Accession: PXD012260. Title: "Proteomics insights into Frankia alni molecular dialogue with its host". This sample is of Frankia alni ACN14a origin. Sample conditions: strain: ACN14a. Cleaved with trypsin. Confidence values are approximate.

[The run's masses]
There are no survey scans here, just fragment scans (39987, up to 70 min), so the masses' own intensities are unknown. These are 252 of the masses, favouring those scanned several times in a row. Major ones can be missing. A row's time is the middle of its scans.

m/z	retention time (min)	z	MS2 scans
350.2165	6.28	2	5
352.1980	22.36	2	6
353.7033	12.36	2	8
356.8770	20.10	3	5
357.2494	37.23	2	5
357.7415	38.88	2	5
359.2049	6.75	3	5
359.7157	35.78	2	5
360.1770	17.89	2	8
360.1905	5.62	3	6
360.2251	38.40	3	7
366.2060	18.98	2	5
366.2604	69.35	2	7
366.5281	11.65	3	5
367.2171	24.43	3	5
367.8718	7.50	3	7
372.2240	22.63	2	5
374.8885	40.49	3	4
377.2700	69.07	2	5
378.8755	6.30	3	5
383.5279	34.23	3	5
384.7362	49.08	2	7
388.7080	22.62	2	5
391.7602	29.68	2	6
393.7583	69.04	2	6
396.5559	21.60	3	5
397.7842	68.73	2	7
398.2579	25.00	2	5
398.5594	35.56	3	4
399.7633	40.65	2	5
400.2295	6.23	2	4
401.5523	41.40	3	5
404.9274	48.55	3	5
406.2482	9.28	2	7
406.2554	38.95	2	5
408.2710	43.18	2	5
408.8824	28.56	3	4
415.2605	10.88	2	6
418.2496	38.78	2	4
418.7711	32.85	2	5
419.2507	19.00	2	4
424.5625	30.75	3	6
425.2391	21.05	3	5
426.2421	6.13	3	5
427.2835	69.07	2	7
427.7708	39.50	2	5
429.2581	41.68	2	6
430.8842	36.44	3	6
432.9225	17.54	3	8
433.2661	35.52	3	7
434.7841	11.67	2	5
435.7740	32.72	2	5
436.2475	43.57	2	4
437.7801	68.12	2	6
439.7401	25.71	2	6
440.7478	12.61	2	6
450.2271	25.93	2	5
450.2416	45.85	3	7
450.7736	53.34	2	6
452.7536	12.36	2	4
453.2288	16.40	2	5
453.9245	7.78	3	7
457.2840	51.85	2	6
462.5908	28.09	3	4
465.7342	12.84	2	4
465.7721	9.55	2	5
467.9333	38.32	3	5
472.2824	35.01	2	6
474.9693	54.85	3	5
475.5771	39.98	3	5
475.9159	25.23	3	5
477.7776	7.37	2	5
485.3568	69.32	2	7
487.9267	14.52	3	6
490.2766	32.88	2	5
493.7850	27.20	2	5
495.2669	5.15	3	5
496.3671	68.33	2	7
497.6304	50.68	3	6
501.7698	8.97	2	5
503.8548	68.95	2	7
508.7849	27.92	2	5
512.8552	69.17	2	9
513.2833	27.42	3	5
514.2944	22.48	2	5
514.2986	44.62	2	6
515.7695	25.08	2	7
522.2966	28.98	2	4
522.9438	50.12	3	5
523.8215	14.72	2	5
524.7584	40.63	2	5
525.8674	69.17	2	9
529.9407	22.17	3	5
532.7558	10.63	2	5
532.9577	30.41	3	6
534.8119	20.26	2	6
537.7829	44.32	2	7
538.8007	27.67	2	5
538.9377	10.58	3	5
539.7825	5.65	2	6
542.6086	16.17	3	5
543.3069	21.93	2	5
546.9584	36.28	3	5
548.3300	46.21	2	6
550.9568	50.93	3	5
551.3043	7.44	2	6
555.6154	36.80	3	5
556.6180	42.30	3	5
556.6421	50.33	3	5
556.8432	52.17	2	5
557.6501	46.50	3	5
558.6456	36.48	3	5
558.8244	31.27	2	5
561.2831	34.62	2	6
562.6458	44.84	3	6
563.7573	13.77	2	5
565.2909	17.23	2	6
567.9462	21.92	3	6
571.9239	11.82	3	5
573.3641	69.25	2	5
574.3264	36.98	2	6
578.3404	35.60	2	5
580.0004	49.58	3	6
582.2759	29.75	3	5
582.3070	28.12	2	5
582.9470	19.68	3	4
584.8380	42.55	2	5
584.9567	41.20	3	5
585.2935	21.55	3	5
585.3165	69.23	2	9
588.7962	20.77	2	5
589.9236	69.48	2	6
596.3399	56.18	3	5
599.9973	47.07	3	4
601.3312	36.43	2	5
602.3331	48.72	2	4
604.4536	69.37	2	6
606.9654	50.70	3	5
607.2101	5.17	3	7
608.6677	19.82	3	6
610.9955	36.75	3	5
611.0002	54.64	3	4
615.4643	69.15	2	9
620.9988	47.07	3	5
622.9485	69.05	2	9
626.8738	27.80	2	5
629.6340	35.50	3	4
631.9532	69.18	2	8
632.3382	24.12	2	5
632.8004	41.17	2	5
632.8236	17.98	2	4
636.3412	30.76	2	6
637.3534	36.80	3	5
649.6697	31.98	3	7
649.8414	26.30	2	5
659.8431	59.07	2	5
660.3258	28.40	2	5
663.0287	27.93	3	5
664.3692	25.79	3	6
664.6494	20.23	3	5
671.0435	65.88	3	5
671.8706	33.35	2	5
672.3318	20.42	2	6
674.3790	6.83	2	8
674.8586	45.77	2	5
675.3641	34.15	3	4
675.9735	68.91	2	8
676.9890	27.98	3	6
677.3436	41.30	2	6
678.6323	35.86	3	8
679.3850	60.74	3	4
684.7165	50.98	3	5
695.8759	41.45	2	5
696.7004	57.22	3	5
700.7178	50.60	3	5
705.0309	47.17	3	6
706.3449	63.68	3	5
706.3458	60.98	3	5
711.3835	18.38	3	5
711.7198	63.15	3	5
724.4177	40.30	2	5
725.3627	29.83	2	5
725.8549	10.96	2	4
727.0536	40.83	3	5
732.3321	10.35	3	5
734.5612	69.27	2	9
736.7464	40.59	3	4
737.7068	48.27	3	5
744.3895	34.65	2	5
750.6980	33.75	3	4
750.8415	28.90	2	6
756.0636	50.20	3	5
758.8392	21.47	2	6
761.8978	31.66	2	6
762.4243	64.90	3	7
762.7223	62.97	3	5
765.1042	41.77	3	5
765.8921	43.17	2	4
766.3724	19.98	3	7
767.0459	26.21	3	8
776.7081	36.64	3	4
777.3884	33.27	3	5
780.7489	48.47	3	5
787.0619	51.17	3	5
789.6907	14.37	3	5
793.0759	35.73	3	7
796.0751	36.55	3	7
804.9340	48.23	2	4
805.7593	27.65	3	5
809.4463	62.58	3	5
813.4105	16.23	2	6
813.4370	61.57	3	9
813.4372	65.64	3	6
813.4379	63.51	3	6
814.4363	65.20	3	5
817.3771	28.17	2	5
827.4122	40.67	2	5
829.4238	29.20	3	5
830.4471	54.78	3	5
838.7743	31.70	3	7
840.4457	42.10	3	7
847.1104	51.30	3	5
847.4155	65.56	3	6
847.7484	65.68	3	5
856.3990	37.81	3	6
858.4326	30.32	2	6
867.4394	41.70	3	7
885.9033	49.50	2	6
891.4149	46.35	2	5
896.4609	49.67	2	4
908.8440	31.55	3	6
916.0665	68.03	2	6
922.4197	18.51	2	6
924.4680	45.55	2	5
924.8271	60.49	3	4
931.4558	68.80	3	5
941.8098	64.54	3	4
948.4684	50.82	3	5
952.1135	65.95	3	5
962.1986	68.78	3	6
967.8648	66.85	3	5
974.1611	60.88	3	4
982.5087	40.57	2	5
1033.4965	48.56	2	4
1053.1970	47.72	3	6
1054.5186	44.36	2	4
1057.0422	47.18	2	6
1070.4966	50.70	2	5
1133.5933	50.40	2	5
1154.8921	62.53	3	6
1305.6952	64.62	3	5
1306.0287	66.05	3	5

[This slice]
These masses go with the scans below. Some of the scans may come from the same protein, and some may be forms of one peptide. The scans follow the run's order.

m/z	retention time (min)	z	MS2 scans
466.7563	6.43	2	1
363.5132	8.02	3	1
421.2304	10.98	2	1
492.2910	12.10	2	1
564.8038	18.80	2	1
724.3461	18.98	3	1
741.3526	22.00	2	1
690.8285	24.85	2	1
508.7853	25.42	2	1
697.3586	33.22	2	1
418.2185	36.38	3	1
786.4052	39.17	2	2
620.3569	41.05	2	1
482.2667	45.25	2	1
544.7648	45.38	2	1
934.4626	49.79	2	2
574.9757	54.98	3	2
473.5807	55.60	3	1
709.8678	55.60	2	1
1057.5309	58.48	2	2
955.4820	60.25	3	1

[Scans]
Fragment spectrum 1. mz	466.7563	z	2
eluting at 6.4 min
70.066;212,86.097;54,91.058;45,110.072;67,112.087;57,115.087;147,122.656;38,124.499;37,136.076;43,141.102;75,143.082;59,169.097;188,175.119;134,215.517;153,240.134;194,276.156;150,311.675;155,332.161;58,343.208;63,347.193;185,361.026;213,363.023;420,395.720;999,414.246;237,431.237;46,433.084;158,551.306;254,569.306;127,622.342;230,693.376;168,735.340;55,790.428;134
Rank 1: AAPAAHAPAR
Confidence: 0.99
Ions assigned:
| m/z | ion |
|---|---|
| 70.066 | P immonium |
| 110.072 | H immonium |
| 112.087 | R-NH3 immonium |
| 115.087 | a(2) |
| 141.102 | int(AP-CO) |
| 143.082 | b(2) |
| 169.097 | int(AP) |
| 175.119 | y(1) |
| 240.134 | b(3) |
| 276.156 | y(5)^2+ |
| 311.675 | y(6)^2+ |
| 343.208 | y(3) |
| 347.193 | y(7)^2+ |
| 395.720 | y(8)^2+ |
| 414.246 | y(4) |
| 431.237 | y(9)^2+ |
| 551.306 | y(5) |
| 622.342 | y(6) |
| 693.376 | y(7) |
| 790.428 | y(8) |

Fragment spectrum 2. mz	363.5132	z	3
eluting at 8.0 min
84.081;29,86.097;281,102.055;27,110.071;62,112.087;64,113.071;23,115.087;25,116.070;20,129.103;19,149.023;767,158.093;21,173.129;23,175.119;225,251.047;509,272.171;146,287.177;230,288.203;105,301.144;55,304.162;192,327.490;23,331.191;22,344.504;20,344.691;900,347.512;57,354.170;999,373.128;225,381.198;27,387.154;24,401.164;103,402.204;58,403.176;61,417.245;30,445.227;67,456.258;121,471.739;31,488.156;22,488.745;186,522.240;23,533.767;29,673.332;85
Rank 1: GDLDDLDGLR
Confidence: 0.80
Next best: anything else [0.20]
Ions assigned:
| m/z | ion |
|---|---|
| 86.097 | L/I immonium |
| 112.087 | R-NH3 immonium |
| 158.093 | y(1)-NH3 |
| 175.119 | y(1) |
| 287.177 | y(5)^2+ |
| 288.203 | y(2) |
| 344.691 | y(6)^2+ |
| 401.164 | b(4) |
| 402.204 | y(7)^2+ |

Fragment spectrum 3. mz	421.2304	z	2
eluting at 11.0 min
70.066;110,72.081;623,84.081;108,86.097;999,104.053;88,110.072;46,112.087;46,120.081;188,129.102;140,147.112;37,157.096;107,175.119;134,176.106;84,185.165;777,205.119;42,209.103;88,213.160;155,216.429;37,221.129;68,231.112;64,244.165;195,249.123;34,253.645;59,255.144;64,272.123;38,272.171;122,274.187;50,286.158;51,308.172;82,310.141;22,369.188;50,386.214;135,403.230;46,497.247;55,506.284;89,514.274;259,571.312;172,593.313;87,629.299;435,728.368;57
Rank 1: IVDQGGPR
Confidence: 0.99
Ions assigned:
| m/z | ion |
|---|---|
| 70.066 | P immonium |
| 72.081 | V immonium |
| 86.097 | L/I immonium |
| 112.087 | R-NH3 immonium |
| 175.119 | y(1) |
| 185.165 | a(2) |
| 213.160 | b(2) |
| 249.123 | y(5)-NH3^2+ |
| 255.144 | y(2)-NH3 |
| 272.171 | y(2) |
| 369.188 | y(4)-NH3 |
| 386.214 | y(4) |
| 497.247 | y(5)-NH3 |
| 514.274 | y(5) |
| 629.299 | y(6) |
| 728.368 | y(7) |

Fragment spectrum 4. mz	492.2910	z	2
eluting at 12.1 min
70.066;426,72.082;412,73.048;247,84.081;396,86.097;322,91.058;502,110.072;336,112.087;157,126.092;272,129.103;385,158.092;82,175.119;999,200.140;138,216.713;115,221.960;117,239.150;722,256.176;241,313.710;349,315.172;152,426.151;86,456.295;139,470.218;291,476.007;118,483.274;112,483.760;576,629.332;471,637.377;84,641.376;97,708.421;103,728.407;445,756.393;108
Rank 1: VRVPAGGATR
Confidence: 0.90
Ions assigned:
| m/z | ion |
|---|---|
| 70.066 | P immonium |
| 72.082 | V immonium |
| 112.087 | R-NH3 immonium |
| 158.092 | y(1)-NH3 |
| 175.119 | y(1) |
| 239.150 | b(2)-NH3 |
| 256.176 | b(2) |
| 315.172 | y(7)^2+ |
| 629.332 | y(7) |
| 637.377 | b(7) |
| 708.421 | b(8) |
| 728.407 | y(8) |

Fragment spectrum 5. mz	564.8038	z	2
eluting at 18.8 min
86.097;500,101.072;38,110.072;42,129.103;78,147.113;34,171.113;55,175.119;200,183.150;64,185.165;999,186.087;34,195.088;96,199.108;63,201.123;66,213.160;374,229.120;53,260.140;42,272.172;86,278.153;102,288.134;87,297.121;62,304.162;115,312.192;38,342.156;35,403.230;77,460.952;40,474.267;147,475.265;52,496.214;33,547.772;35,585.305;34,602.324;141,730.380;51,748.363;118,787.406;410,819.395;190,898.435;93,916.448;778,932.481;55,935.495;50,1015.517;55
Rank 1: LVEGQQAVER
Confidence: 0.99
Ions assigned:
| m/z | ion |
|---|---|
| 86.097 | L/I immonium |
| 101.072 | Q immonium |
| 171.113 | int(AV) |
| 175.119 | y(1) |
| 185.165 | a(2) |
| 186.087 | int(GQ) |
| 201.123 | int(VE-CO) |
| 213.160 | b(2) |
| 229.120 | int(VE) |
| 304.162 | y(2) |
| 403.230 | y(3) |
| 474.267 | y(4) |
| 585.305 | y(5)-NH3 |
| 602.324 | y(5) |
| 730.380 | y(6) |
| 787.406 | y(7) |
| 898.435 | y(8)-H2O |
| 916.448 | y(8) |
| 1015.517 | y(9) |
Apparently also in the isolation window: TPIAGTDAAASR, 2+, precursor 565.79. Ions: b(2) 199.108, b(3) 312.192, y(5) 475.265, y(8) 748.363, y(9) 819.395, y(10) 932.481

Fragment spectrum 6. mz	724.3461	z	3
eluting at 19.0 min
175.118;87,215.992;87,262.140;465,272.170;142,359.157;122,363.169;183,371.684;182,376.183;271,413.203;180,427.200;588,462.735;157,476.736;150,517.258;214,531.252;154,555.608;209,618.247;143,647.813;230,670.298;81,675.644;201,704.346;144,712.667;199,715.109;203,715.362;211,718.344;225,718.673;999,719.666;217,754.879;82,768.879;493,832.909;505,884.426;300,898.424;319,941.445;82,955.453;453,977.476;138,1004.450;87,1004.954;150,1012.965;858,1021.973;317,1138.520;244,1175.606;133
Rank 1: RGESTHGQVADRIEQMNDK
Confidence: 0.99
Ions assigned:
| m/z | ion |
|---|---|
| 262.140 | y(2) |
| 359.157 | y(3)-NH3 |
| 363.169 | b(7)^2+ |
| 376.183 | y(3) |
| 427.200 | b(8)^2+ |
| 476.736 | b(9)^2+ |
| 517.258 | y(8)^2+ |
| 531.252 | b(5) |
| 618.247 | y(5)-NH3 |
| 647.813 | b(12)^2+ |
| 718.344 | parent-H2O^3+ |
| 718.673 | parent-NH3^3+ |
| 768.879 | b(14)^2+ |
| 832.909 | b(15)^2+ |
| 898.424 | b(16)^2+ |
| 955.453 | b(17)^2+ |
| 1004.450 | b(18)-NH3^2+ |
| 1004.954 | b(18)-NH3^2+ isotope |
| 1012.965 | b(18)^2+ |
| 1138.520 | b(11) |

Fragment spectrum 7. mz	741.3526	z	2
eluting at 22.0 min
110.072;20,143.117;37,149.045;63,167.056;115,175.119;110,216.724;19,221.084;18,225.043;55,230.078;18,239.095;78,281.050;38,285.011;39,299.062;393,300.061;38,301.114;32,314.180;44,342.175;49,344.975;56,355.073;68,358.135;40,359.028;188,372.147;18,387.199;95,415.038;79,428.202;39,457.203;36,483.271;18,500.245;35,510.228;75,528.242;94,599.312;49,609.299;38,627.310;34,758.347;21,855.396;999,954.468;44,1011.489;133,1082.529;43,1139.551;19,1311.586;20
Rank 1: VADGGAGVPGGAGEPDR
Confidence: 0.99
Ions assigned:
| m/z | ion |
|---|---|
| 143.117 | a(2) |
| 175.119 | y(1) |
| 230.078 | int(DGG) |
| 301.114 | int(ADGG) |
| 387.199 | y(3) |
| 428.202 | y(9)^2+ |
| 500.245 | a(7) |
| 510.228 | b(7)-H2O |
| 528.242 | b(7) |
| 599.312 | a(8) |
| 609.299 | b(8)-H2O |
| 627.310 | b(8) |
| 758.347 | y(8) |
| 855.396 | y(9) |
| 954.468 | y(10) |
| 1011.489 | y(11) |
| 1082.529 | y(12) |
| 1139.551 | y(13) |
| 1311.586 | y(15) |

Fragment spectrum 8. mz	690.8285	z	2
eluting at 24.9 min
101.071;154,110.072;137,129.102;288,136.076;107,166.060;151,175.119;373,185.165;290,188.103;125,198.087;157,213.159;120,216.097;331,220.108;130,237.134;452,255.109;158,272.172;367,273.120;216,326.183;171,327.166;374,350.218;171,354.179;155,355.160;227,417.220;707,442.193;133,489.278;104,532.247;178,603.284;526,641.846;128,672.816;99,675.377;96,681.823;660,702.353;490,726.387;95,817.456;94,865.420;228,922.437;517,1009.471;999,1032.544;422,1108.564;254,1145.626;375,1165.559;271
Rank 1: QSGVSGYVADGANR
Confidence: 0.99
Ions assigned:
| m/z | ion |
|---|---|
| 101.071 | a(1) |
| 136.076 | Y immonium |
| 175.119 | y(1) |
| 188.103 | a(2) |
| 198.087 | b(2)-H2O |
| 216.097 | b(2) |
| 255.109 | b(3)-H2O |
| 273.120 | b(3) |
| 354.179 | b(4)-H2O |
| 355.160 | b(4)-NH3 |
| 417.220 | y(4) |
| 442.193 | b(5)-NH3 |
| 532.247 | y(5) |
| 603.284 | y(6) |
| 681.823 | parent-H2O^2+ |
| 702.353 | y(7) |
| 865.420 | y(8) |
| 922.437 | y(9) |
| 1009.471 | y(10) |
| 1165.559 | y(12) |

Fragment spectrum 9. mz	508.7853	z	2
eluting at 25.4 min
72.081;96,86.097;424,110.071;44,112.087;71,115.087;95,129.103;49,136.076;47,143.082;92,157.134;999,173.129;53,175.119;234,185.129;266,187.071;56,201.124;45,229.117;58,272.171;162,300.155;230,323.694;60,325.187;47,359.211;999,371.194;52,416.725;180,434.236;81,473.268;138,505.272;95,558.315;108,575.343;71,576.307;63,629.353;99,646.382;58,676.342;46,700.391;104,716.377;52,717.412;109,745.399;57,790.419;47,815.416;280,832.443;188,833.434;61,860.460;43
Rank 1: AIDAAFRPR
Confidence: 0.99
Ions assigned:
| m/z | ion |
|---|---|
| 86.097 | L/I immonium |
| 112.087 | R-NH3 immonium |
| 115.087 | int(AA-CO) |
| 143.082 | int(AA) |
| 157.134 | a(2) |
| 175.119 | y(1) |
| 185.129 | b(2) |
| 187.071 | int(DA) |
| 201.124 | int(ID-CO) |
| 229.117 | int(ID) |
| 272.171 | y(2) |
| 300.155 | b(3) |
| 323.694 | y(5)^2+ |
| 359.211 | y(6)^2+ |
| 371.194 | b(4) |
| 416.725 | y(7)^2+ |
| 473.268 | y(8)^2+ |
| 558.315 | y(4)-NH3 |
| 575.343 | y(4) |
| 629.353 | y(5)-NH3 |
| 646.382 | y(5) |
| 700.391 | y(6)-NH3 |
| 717.412 | y(6) |
| 745.399 | b(7) |
| 815.416 | y(7)-NH3 |
| 832.443 | y(7) |

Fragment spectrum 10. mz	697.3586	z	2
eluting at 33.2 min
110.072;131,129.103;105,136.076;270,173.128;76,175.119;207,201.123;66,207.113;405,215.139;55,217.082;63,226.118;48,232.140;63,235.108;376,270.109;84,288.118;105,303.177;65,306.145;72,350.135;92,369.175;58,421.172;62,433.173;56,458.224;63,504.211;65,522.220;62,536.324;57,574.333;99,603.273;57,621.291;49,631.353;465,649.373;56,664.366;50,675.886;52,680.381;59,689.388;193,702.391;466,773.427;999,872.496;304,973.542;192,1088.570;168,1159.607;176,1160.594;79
Rank 1: AYADTVAAGGTLAGR
Confidence: 0.99
Ions assigned:
| m/z | ion |
|---|---|
| 136.076 | Y immonium |
| 173.128 | int(TV-CO) |
| 175.119 | y(1) |
| 201.123 | int(TV) |
| 207.113 | a(2) |
| 215.139 | int(TL) |
| 217.082 | int(DT) |
| 232.140 | y(2) |
| 235.108 | b(2) |
| 270.109 | int(ADT-H2O) |
| 288.118 | int(ADT) |
| 303.177 | y(3) |
| 306.145 | b(3) |
| 350.135 | int(YAD) |
| 421.172 | b(4) |
| 504.211 | b(5)-H2O |
| 522.220 | b(5) |
| 574.333 | y(6) |
| 603.273 | b(6)-H2O |
| 621.291 | b(6) |
| 631.353 | y(7) |
| 702.391 | y(8) |
| 773.427 | y(9) |
| 872.496 | y(10) |
| 973.542 | y(11) |
| 1088.570 | y(12) |
| 1159.607 | y(13) |

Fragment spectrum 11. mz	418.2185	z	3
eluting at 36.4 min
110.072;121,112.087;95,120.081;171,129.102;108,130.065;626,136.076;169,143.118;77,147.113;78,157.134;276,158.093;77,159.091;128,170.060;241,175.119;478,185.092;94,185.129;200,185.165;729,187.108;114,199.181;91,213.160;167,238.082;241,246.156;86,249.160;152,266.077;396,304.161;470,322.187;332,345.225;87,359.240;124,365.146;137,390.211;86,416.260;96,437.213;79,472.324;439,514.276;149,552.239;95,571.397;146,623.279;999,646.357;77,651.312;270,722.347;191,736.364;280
Rank 1: WPSVHTLDAAR
Confidence: 0.90
Ions assigned:
| m/z | ion |
|---|---|
| 110.072 | H immonium |
| 112.087 | R-NH3 immonium |
| 158.093 | y(1)-NH3 |
| 159.091 | W immonium |
| 175.119 | y(1) |
| 246.156 | y(2) |
| 646.357 | y(6) |

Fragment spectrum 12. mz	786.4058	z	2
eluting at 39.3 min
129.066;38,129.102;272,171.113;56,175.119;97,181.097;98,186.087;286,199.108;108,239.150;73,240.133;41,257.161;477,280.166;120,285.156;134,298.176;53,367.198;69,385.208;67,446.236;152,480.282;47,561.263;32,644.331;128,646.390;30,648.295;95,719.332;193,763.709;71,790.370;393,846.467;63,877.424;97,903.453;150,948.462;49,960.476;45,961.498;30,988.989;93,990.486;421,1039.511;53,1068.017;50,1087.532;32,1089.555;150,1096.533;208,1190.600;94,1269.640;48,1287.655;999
Rank 1: GAGVPTVSIAASDAAER
Confidence: 0.99
Ions assigned:
| m/z | ion |
|---|---|
| 129.066 | b(2) |
| 171.113 | int(PT-CO) |
| 175.119 | y(1) |
| 181.097 | int(PT-H2O) |
| 186.087 | b(3) |
| 199.108 | int(PT) |
| 257.161 | a(4) |
| 280.166 | int(VPT-H2O) |
| 285.156 | b(4) |
| 298.176 | int(VPT) |
| 385.208 | int(PTVS) |
| 446.236 | y(4) |
| 561.263 | y(5) |
| 644.331 | y(13)^2+ |
| 648.295 | y(6) |
| 719.332 | y(7) |
| 790.370 | y(8) |
| 903.453 | y(9) |
| 990.486 | y(10) |
| 1089.555 | y(11) |
| 1190.600 | y(12) |
| 1269.640 | y(13)-H2O |
| 1287.655 | y(13) |

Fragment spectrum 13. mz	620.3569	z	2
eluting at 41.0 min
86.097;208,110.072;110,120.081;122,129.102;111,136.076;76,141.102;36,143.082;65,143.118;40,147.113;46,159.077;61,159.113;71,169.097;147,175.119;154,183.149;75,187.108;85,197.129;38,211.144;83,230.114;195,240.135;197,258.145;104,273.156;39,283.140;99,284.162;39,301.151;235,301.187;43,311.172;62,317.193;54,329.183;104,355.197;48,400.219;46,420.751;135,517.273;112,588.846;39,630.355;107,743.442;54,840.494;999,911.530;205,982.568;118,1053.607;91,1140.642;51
Rank 1: VSAAAPLIAEAAR
Confidence: 0.99
Ions assigned:
| m/z | ion |
|---|---|
| 86.097 | L/I immonium |
| 143.082 | int(AA) |
| 159.077 | int(SA) |
| 159.113 | a(2) |
| 169.097 | b(2)-H2O |
| 175.119 | y(1) |
| 183.149 | int(PL-CO) |
| 187.108 | b(2) |
| 211.144 | int(PL) |
| 230.114 | int(SAA) |
| 240.135 | b(3)-H2O |
| 258.145 | b(3) |
| 301.151 | int(SAAA) |
| 301.187 | a(4) |
| 311.172 | b(4)-H2O |
| 317.193 | y(3) |
| 329.183 | b(4) |
| 400.219 | b(5) |
| 420.751 | y(8)^2+ |
| 517.273 | y(5) |
| 630.355 | y(6) |
| 743.442 | y(7) |
| 840.494 | y(8) |
| 911.530 | y(9) |
| 982.568 | y(10) |
| 1053.607 | y(11) |
| 1140.642 | y(12) |

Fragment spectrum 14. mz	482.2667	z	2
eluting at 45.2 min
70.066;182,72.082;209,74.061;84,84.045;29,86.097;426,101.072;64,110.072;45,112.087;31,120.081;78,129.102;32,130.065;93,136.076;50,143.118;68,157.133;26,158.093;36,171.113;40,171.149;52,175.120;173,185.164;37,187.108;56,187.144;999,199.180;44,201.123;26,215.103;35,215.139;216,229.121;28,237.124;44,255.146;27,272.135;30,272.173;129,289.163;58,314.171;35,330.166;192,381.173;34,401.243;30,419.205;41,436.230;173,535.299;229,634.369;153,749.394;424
Rank 1: TLDVVFGGR
Confidence: 0.99
Ions assigned:
| m/z | ion |
|---|---|
| 72.082 | V immonium |
| 74.061 | a(1) |
| 86.097 | L/I immonium |
| 112.087 | R-NH3 immonium |
| 120.081 | F immonium |
| 158.093 | y(1)-NH3 |
| 175.120 | y(1) |
| 187.108 | int(DV-CO) |
| 187.144 | a(2) |
| 201.123 | int(LD-CO) |
| 215.103 | int(DV) |
| 215.139 | b(2) |
| 229.121 | int(LD) |
| 272.135 | y(3)-NH3 |
| 289.163 | y(3) |
| 314.171 | int(DVV) |
| 330.166 | b(3) |
| 419.205 | y(4)-NH3 |
| 436.230 | y(4) |
| 535.299 | y(5) |
| 634.369 | y(6) |
| 749.394 | y(7) |

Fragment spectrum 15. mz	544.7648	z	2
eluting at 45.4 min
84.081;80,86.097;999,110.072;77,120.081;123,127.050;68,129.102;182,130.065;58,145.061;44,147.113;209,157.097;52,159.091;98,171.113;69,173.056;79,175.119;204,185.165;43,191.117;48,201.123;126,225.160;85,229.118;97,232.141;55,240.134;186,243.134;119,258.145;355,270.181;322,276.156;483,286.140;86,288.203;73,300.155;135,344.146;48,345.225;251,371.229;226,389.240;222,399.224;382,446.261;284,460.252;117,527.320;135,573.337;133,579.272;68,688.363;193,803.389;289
Rank 1: GDLDDLDGLR
Confidence: 0.99
Ions assigned:
| m/z | ion |
|---|---|
| 86.097 | L/I immonium |
| 145.061 | a(2) |
| 171.113 | int(GL) |
| 173.056 | b(2) |
| 175.119 | y(1) |
| 201.123 | int(DL-CO) |
| 229.118 | int(DL) |
| 258.145 | a(3) |
| 286.140 | b(3) |
| 288.203 | y(2) |
| 344.146 | int(DLD) |
| 345.225 | y(3) |
| 399.224 | int(LDGL) |
| 460.252 | y(4) |
| 573.337 | y(5) |
| 688.363 | y(6) |
| 803.389 | y(7) |

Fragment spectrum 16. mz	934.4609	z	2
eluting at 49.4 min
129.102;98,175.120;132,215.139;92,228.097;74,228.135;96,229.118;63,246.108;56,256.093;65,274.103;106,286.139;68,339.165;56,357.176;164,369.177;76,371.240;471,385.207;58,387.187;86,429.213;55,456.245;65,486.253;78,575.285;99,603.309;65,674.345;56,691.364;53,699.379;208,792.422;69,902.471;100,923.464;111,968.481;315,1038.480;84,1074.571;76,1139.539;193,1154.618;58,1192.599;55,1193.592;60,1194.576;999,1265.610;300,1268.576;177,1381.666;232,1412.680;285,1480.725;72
Rank 1: none found

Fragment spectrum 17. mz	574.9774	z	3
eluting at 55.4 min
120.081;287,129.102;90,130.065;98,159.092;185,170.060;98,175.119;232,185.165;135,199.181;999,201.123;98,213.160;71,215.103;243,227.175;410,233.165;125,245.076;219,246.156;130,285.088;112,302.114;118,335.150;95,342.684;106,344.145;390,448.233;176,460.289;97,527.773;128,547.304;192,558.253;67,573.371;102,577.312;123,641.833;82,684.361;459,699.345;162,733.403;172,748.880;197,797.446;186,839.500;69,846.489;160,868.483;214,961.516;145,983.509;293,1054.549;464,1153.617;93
Rank 1: IIVDEVADAIHVIC(+57.02)R
Confidence: 0.99
Ions assigned:
| m/z | ion |
|---|---|
| 175.119 | y(1) |
| 185.165 | int(IV-CO) |
| 199.181 | a(2) |
| 213.160 | int(IV) |
| 215.103 | int(VD) |
| 227.175 | b(2) |
| 245.076 | int(DE) |
| 335.150 | y(2) |
| 342.684 | y(5)^2+ |
| 344.145 | int(VDE) |
| 448.233 | y(3) |
| 527.773 | y(9)^2+ |
| 547.304 | y(4) |
| 577.312 | y(10)^2+ |
| 641.833 | y(11)^2+ |
| 684.361 | y(5) |
| 699.345 | y(12)^2+ |
| 748.880 | y(13)^2+ |
| 797.446 | y(6) |
| 868.483 | y(7) |
| 983.509 | y(8) |
| 1054.549 | y(9) |
| 1153.617 | y(10) |
Apparently also in the isolation window: WDLC(+57.02)LATLR, 2+, precursor 574.30. Ions: b(2) 302.114, y(4) 460.289, y(5) 573.371, y(6) 733.403, y(7) 846.489, y(8) 961.516

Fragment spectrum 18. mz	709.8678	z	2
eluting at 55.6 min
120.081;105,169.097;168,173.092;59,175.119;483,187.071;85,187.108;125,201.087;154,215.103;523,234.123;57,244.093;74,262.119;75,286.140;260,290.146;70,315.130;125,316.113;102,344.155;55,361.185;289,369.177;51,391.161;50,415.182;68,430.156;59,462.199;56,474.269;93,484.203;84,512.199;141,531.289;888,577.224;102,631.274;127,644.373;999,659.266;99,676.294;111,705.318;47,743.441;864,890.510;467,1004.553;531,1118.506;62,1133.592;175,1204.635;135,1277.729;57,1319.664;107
Rank 1: VDAENFVIGLADR
Confidence: 0.99
Ions assigned:
| m/z | ion |
|---|---|
| 120.081 | F immonium |
| 173.092 | int(AE-CO) |
| 175.119 | y(1) |
| 187.071 | int(DA) |
| 187.108 | a(2) |
| 201.087 | int(AE) |
| 215.103 | b(2) |
| 234.123 | int(NF-CO) |
| 244.093 | int(EN) |
| 262.119 | int(NF) |
| 286.140 | b(3) |
| 290.146 | y(2) |
| 315.130 | int(AEN) |
| 316.113 | int(DAE) |
| 344.155 | y(3)-NH3 |
| 361.185 | y(3) |
| 391.161 | int(ENF) |
| 415.182 | b(4) |
| 430.156 | int(DAEN) |
| 462.199 | int(AENF) |
| 474.269 | y(4) |
| 512.199 | b(5)-NH3 |
| 531.289 | y(5) |
| 644.373 | y(6) |
| 659.266 | b(6)-NH3 |
| 676.294 | b(6) |
| 743.441 | y(7) |
| 890.510 | y(8) |
| 1004.553 | y(9) |
| 1133.592 | y(10) |
| 1204.635 | y(11) |
| 1319.664 | y(12) |

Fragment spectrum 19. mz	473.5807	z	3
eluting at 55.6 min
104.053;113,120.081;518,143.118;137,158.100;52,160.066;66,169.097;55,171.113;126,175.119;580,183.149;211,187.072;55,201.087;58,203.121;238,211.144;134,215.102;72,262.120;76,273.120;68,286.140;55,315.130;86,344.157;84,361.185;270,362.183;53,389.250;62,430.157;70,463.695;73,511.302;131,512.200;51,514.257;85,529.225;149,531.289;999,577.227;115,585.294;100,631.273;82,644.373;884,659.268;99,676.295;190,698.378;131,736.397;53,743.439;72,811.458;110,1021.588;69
The same neutral mass as scan 18, at another charge and at about the same time. Recurring here: scan 18's b(2), b(3), b(6), y(1), y(3), y(5), y(6) and y(7).
Rank 1: VDAENFVIGLADR
Confidence: 0.99
Ions assigned:
| m/z | ion |
|---|---|
| 120.081 | F immonium |
| 143.118 | int(IG-CO) |
| 171.113 | int(IG) |
| 175.119 | y(1) |
| 187.072 | int(DA) |
| 201.087 | int(AE) |
| 215.102 | b(2) |
| 262.120 | int(NF) |
| 273.120 | y(2)-NH3 |
| 286.140 | b(3) |
| 315.130 | int(AEN) |
| 344.157 | y(3)-NH3 |
| 361.185 | y(3) |
| 430.157 | int(DAEN) |
| 512.200 | b(5)-NH3 |
| 514.257 | y(5)-NH3 |
| 529.225 | b(5) |
| 531.289 | y(5) |
| 644.373 | y(6) |
| 659.268 | b(6)-NH3 |
| 676.295 | b(6) |
| 743.439 | y(7) |

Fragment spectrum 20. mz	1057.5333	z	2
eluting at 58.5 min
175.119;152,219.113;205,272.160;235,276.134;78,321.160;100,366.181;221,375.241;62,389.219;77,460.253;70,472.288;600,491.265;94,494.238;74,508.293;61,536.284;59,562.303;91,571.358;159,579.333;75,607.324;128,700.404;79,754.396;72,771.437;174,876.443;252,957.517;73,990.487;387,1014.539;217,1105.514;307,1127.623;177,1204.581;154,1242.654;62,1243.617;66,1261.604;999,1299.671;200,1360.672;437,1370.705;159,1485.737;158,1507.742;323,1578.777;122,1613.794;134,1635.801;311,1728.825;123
Rank 1: FAFLGAFVGVDNPTSSEVTR
Confidence: 0.99
Ions assigned:
| m/z | ion |
|---|---|
| 175.119 | y(1) |
| 219.113 | b(2) |
| 276.134 | int(GAF) |
| 366.181 | b(3) |
| 389.219 | int(AFLG) |
| 508.293 | a(5) |
| 536.284 | b(5) |
| 579.333 | a(6) |
| 607.324 | b(6) |
| 754.396 | b(7) |
| 876.443 | y(8) |
| 990.487 | y(9) |
| 1105.514 | y(10) |
| 1204.581 | y(11) |
| 1261.604 | y(12) |
| 1360.672 | y(13) |
| 1507.742 | y(14) |
| 1578.777 | y(15) |
| 1635.801 | y(16) |

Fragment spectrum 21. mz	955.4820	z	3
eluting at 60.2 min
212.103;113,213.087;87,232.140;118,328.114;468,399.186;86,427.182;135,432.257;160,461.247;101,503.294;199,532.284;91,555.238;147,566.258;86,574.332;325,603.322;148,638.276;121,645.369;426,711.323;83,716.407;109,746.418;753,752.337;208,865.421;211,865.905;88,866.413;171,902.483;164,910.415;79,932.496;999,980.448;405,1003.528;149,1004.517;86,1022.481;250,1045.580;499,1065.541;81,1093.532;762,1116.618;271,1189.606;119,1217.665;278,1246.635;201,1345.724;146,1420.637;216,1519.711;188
Rank 1: AEIDHWIDLPDDVQTALWTAAATVGR
Confidence: 0.99
Ions assigned:
| m/z | ion |
|---|---|
| 213.087 | int(PD) |
| 232.140 | y(2) |
| 328.114 | int(PDD) |
| 427.182 | int(PDDV) |
| 432.257 | y(4) |
| 503.294 | y(5) |
| 555.238 | int(PDDVQ) |
| 566.258 | b(5) |
| 574.332 | y(6) |
| 645.369 | y(7) |
| 746.418 | y(8) |
| 752.337 | b(6) |
| 865.421 | b(7) |
| 865.905 | b(15)-H2O^2+ |
| 866.413 | b(15)-H2O^2+ isotope |
| 932.496 | y(9) |
| 980.448 | b(8) |
| 1045.580 | y(10) |
| 1065.541 | a(9) |
| 1093.532 | b(9) |
| 1116.618 | y(11) |
| 1217.665 | y(12) |
| 1345.724 | y(13) |
| 1420.637 | b(12) |
| 1519.711 | b(13) |

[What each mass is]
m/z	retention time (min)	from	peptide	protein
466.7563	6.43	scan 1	AAPAAHAPAR	Xylose isomerase-like TIM barrel domain-containing protein (Q0RS30)
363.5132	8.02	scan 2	GDLDDLDGLR (uncertain)	Oxidoreductase (Q0RNI2), if the peptide is right
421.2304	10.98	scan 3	IVDQGGPR	Transcriptional regulator (Q0RSS5)
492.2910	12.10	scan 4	VRVPAGGATR	DNA helicase (Q0RD71)
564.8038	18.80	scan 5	LVEGQQAVER	DNA helicase (Q0RD71)
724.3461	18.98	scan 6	RGESTHGQVADRIEQMNDK	Transcriptional regulator (Q0RSS5)
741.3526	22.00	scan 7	VADGGAGVPGGAGEPDR	DNA helicase (Q0RD71)
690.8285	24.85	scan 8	QSGVSGYVADGANR	Oxidoreductase (Q0RNI2)
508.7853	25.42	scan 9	AIDAAFRPR	Histidine triad (HIT) protein (Q0RFJ8)
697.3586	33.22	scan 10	AYADTVAAGGTLAGR	DNA helicase (Q0RD71)
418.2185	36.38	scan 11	WPSVHTLDAAR	Oxidoreductase (Q0RNI2)
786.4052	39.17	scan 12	GAGVPTVSIAASDAAER	Oxidoreductase (Q0RNI2)
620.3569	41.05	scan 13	VSAAAPLIAEAAR	DNA helicase (Q0RD71)
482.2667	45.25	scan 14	TLDVVFGGR	Macro domain-containing protein (Q0RU51)
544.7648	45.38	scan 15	GDLDDLDGLR	Oxidoreductase (Q0RNI2)
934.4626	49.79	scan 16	unassigned	-
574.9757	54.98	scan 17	IIVDEVADAIHVIC(+57.02)R	Macro domain-containing protein (Q0RU51)
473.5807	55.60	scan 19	VDAENFVIGLADR	Oxidoreductase (Q0RNI2)
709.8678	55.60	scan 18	VDAENFVIGLADR	Oxidoreductase (Q0RNI2)
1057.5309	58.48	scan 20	FAFLGAFVGVDNPTSSEVTR	Oxidoreductase (Q0RNI2)
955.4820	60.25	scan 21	AEIDHWIDLPDDVQTALWTAAATVGR	Histidine triad (HIT) protein (Q0RFJ8)

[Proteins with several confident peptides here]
- Scans 3 and 6: 2 peptides of Transcriptional regulator (FRAAL0711, Q0RSS5). These scans cover residues 93-111 and 131-138 of its 138 residues.
- Scans 4, 5, 7, 10 and 13: 5 peptides of DNA helicase (FRAAL5977, Q0RD71). These scans cover residues 229-238, 735-747, 772-788, 909-918 and 1157-1171 of its 1691 residues.
- Scans 8, 11, 12, 15, 18, 19 and 20: 6 peptides of Oxidoreductase (FRAAL2257, Q0RNI2). These scans cover residues 60-69, 149-161, 193-217 and 252-288 of its 313 residues. Scan 2 may belong here too.
- Scans 9 and 21: 2 peptides of Histidine triad (HIT) protein (FRAAL5105, Q0RFJ8). These scans cover residues 27-61 of its 114 residues.
- Scans 14 and 17: 2 peptides of Macro domain-containing protein (FRAAL0215, Q0RU51). These scans cover residues 108-122 and 148-156 of its 361 residues.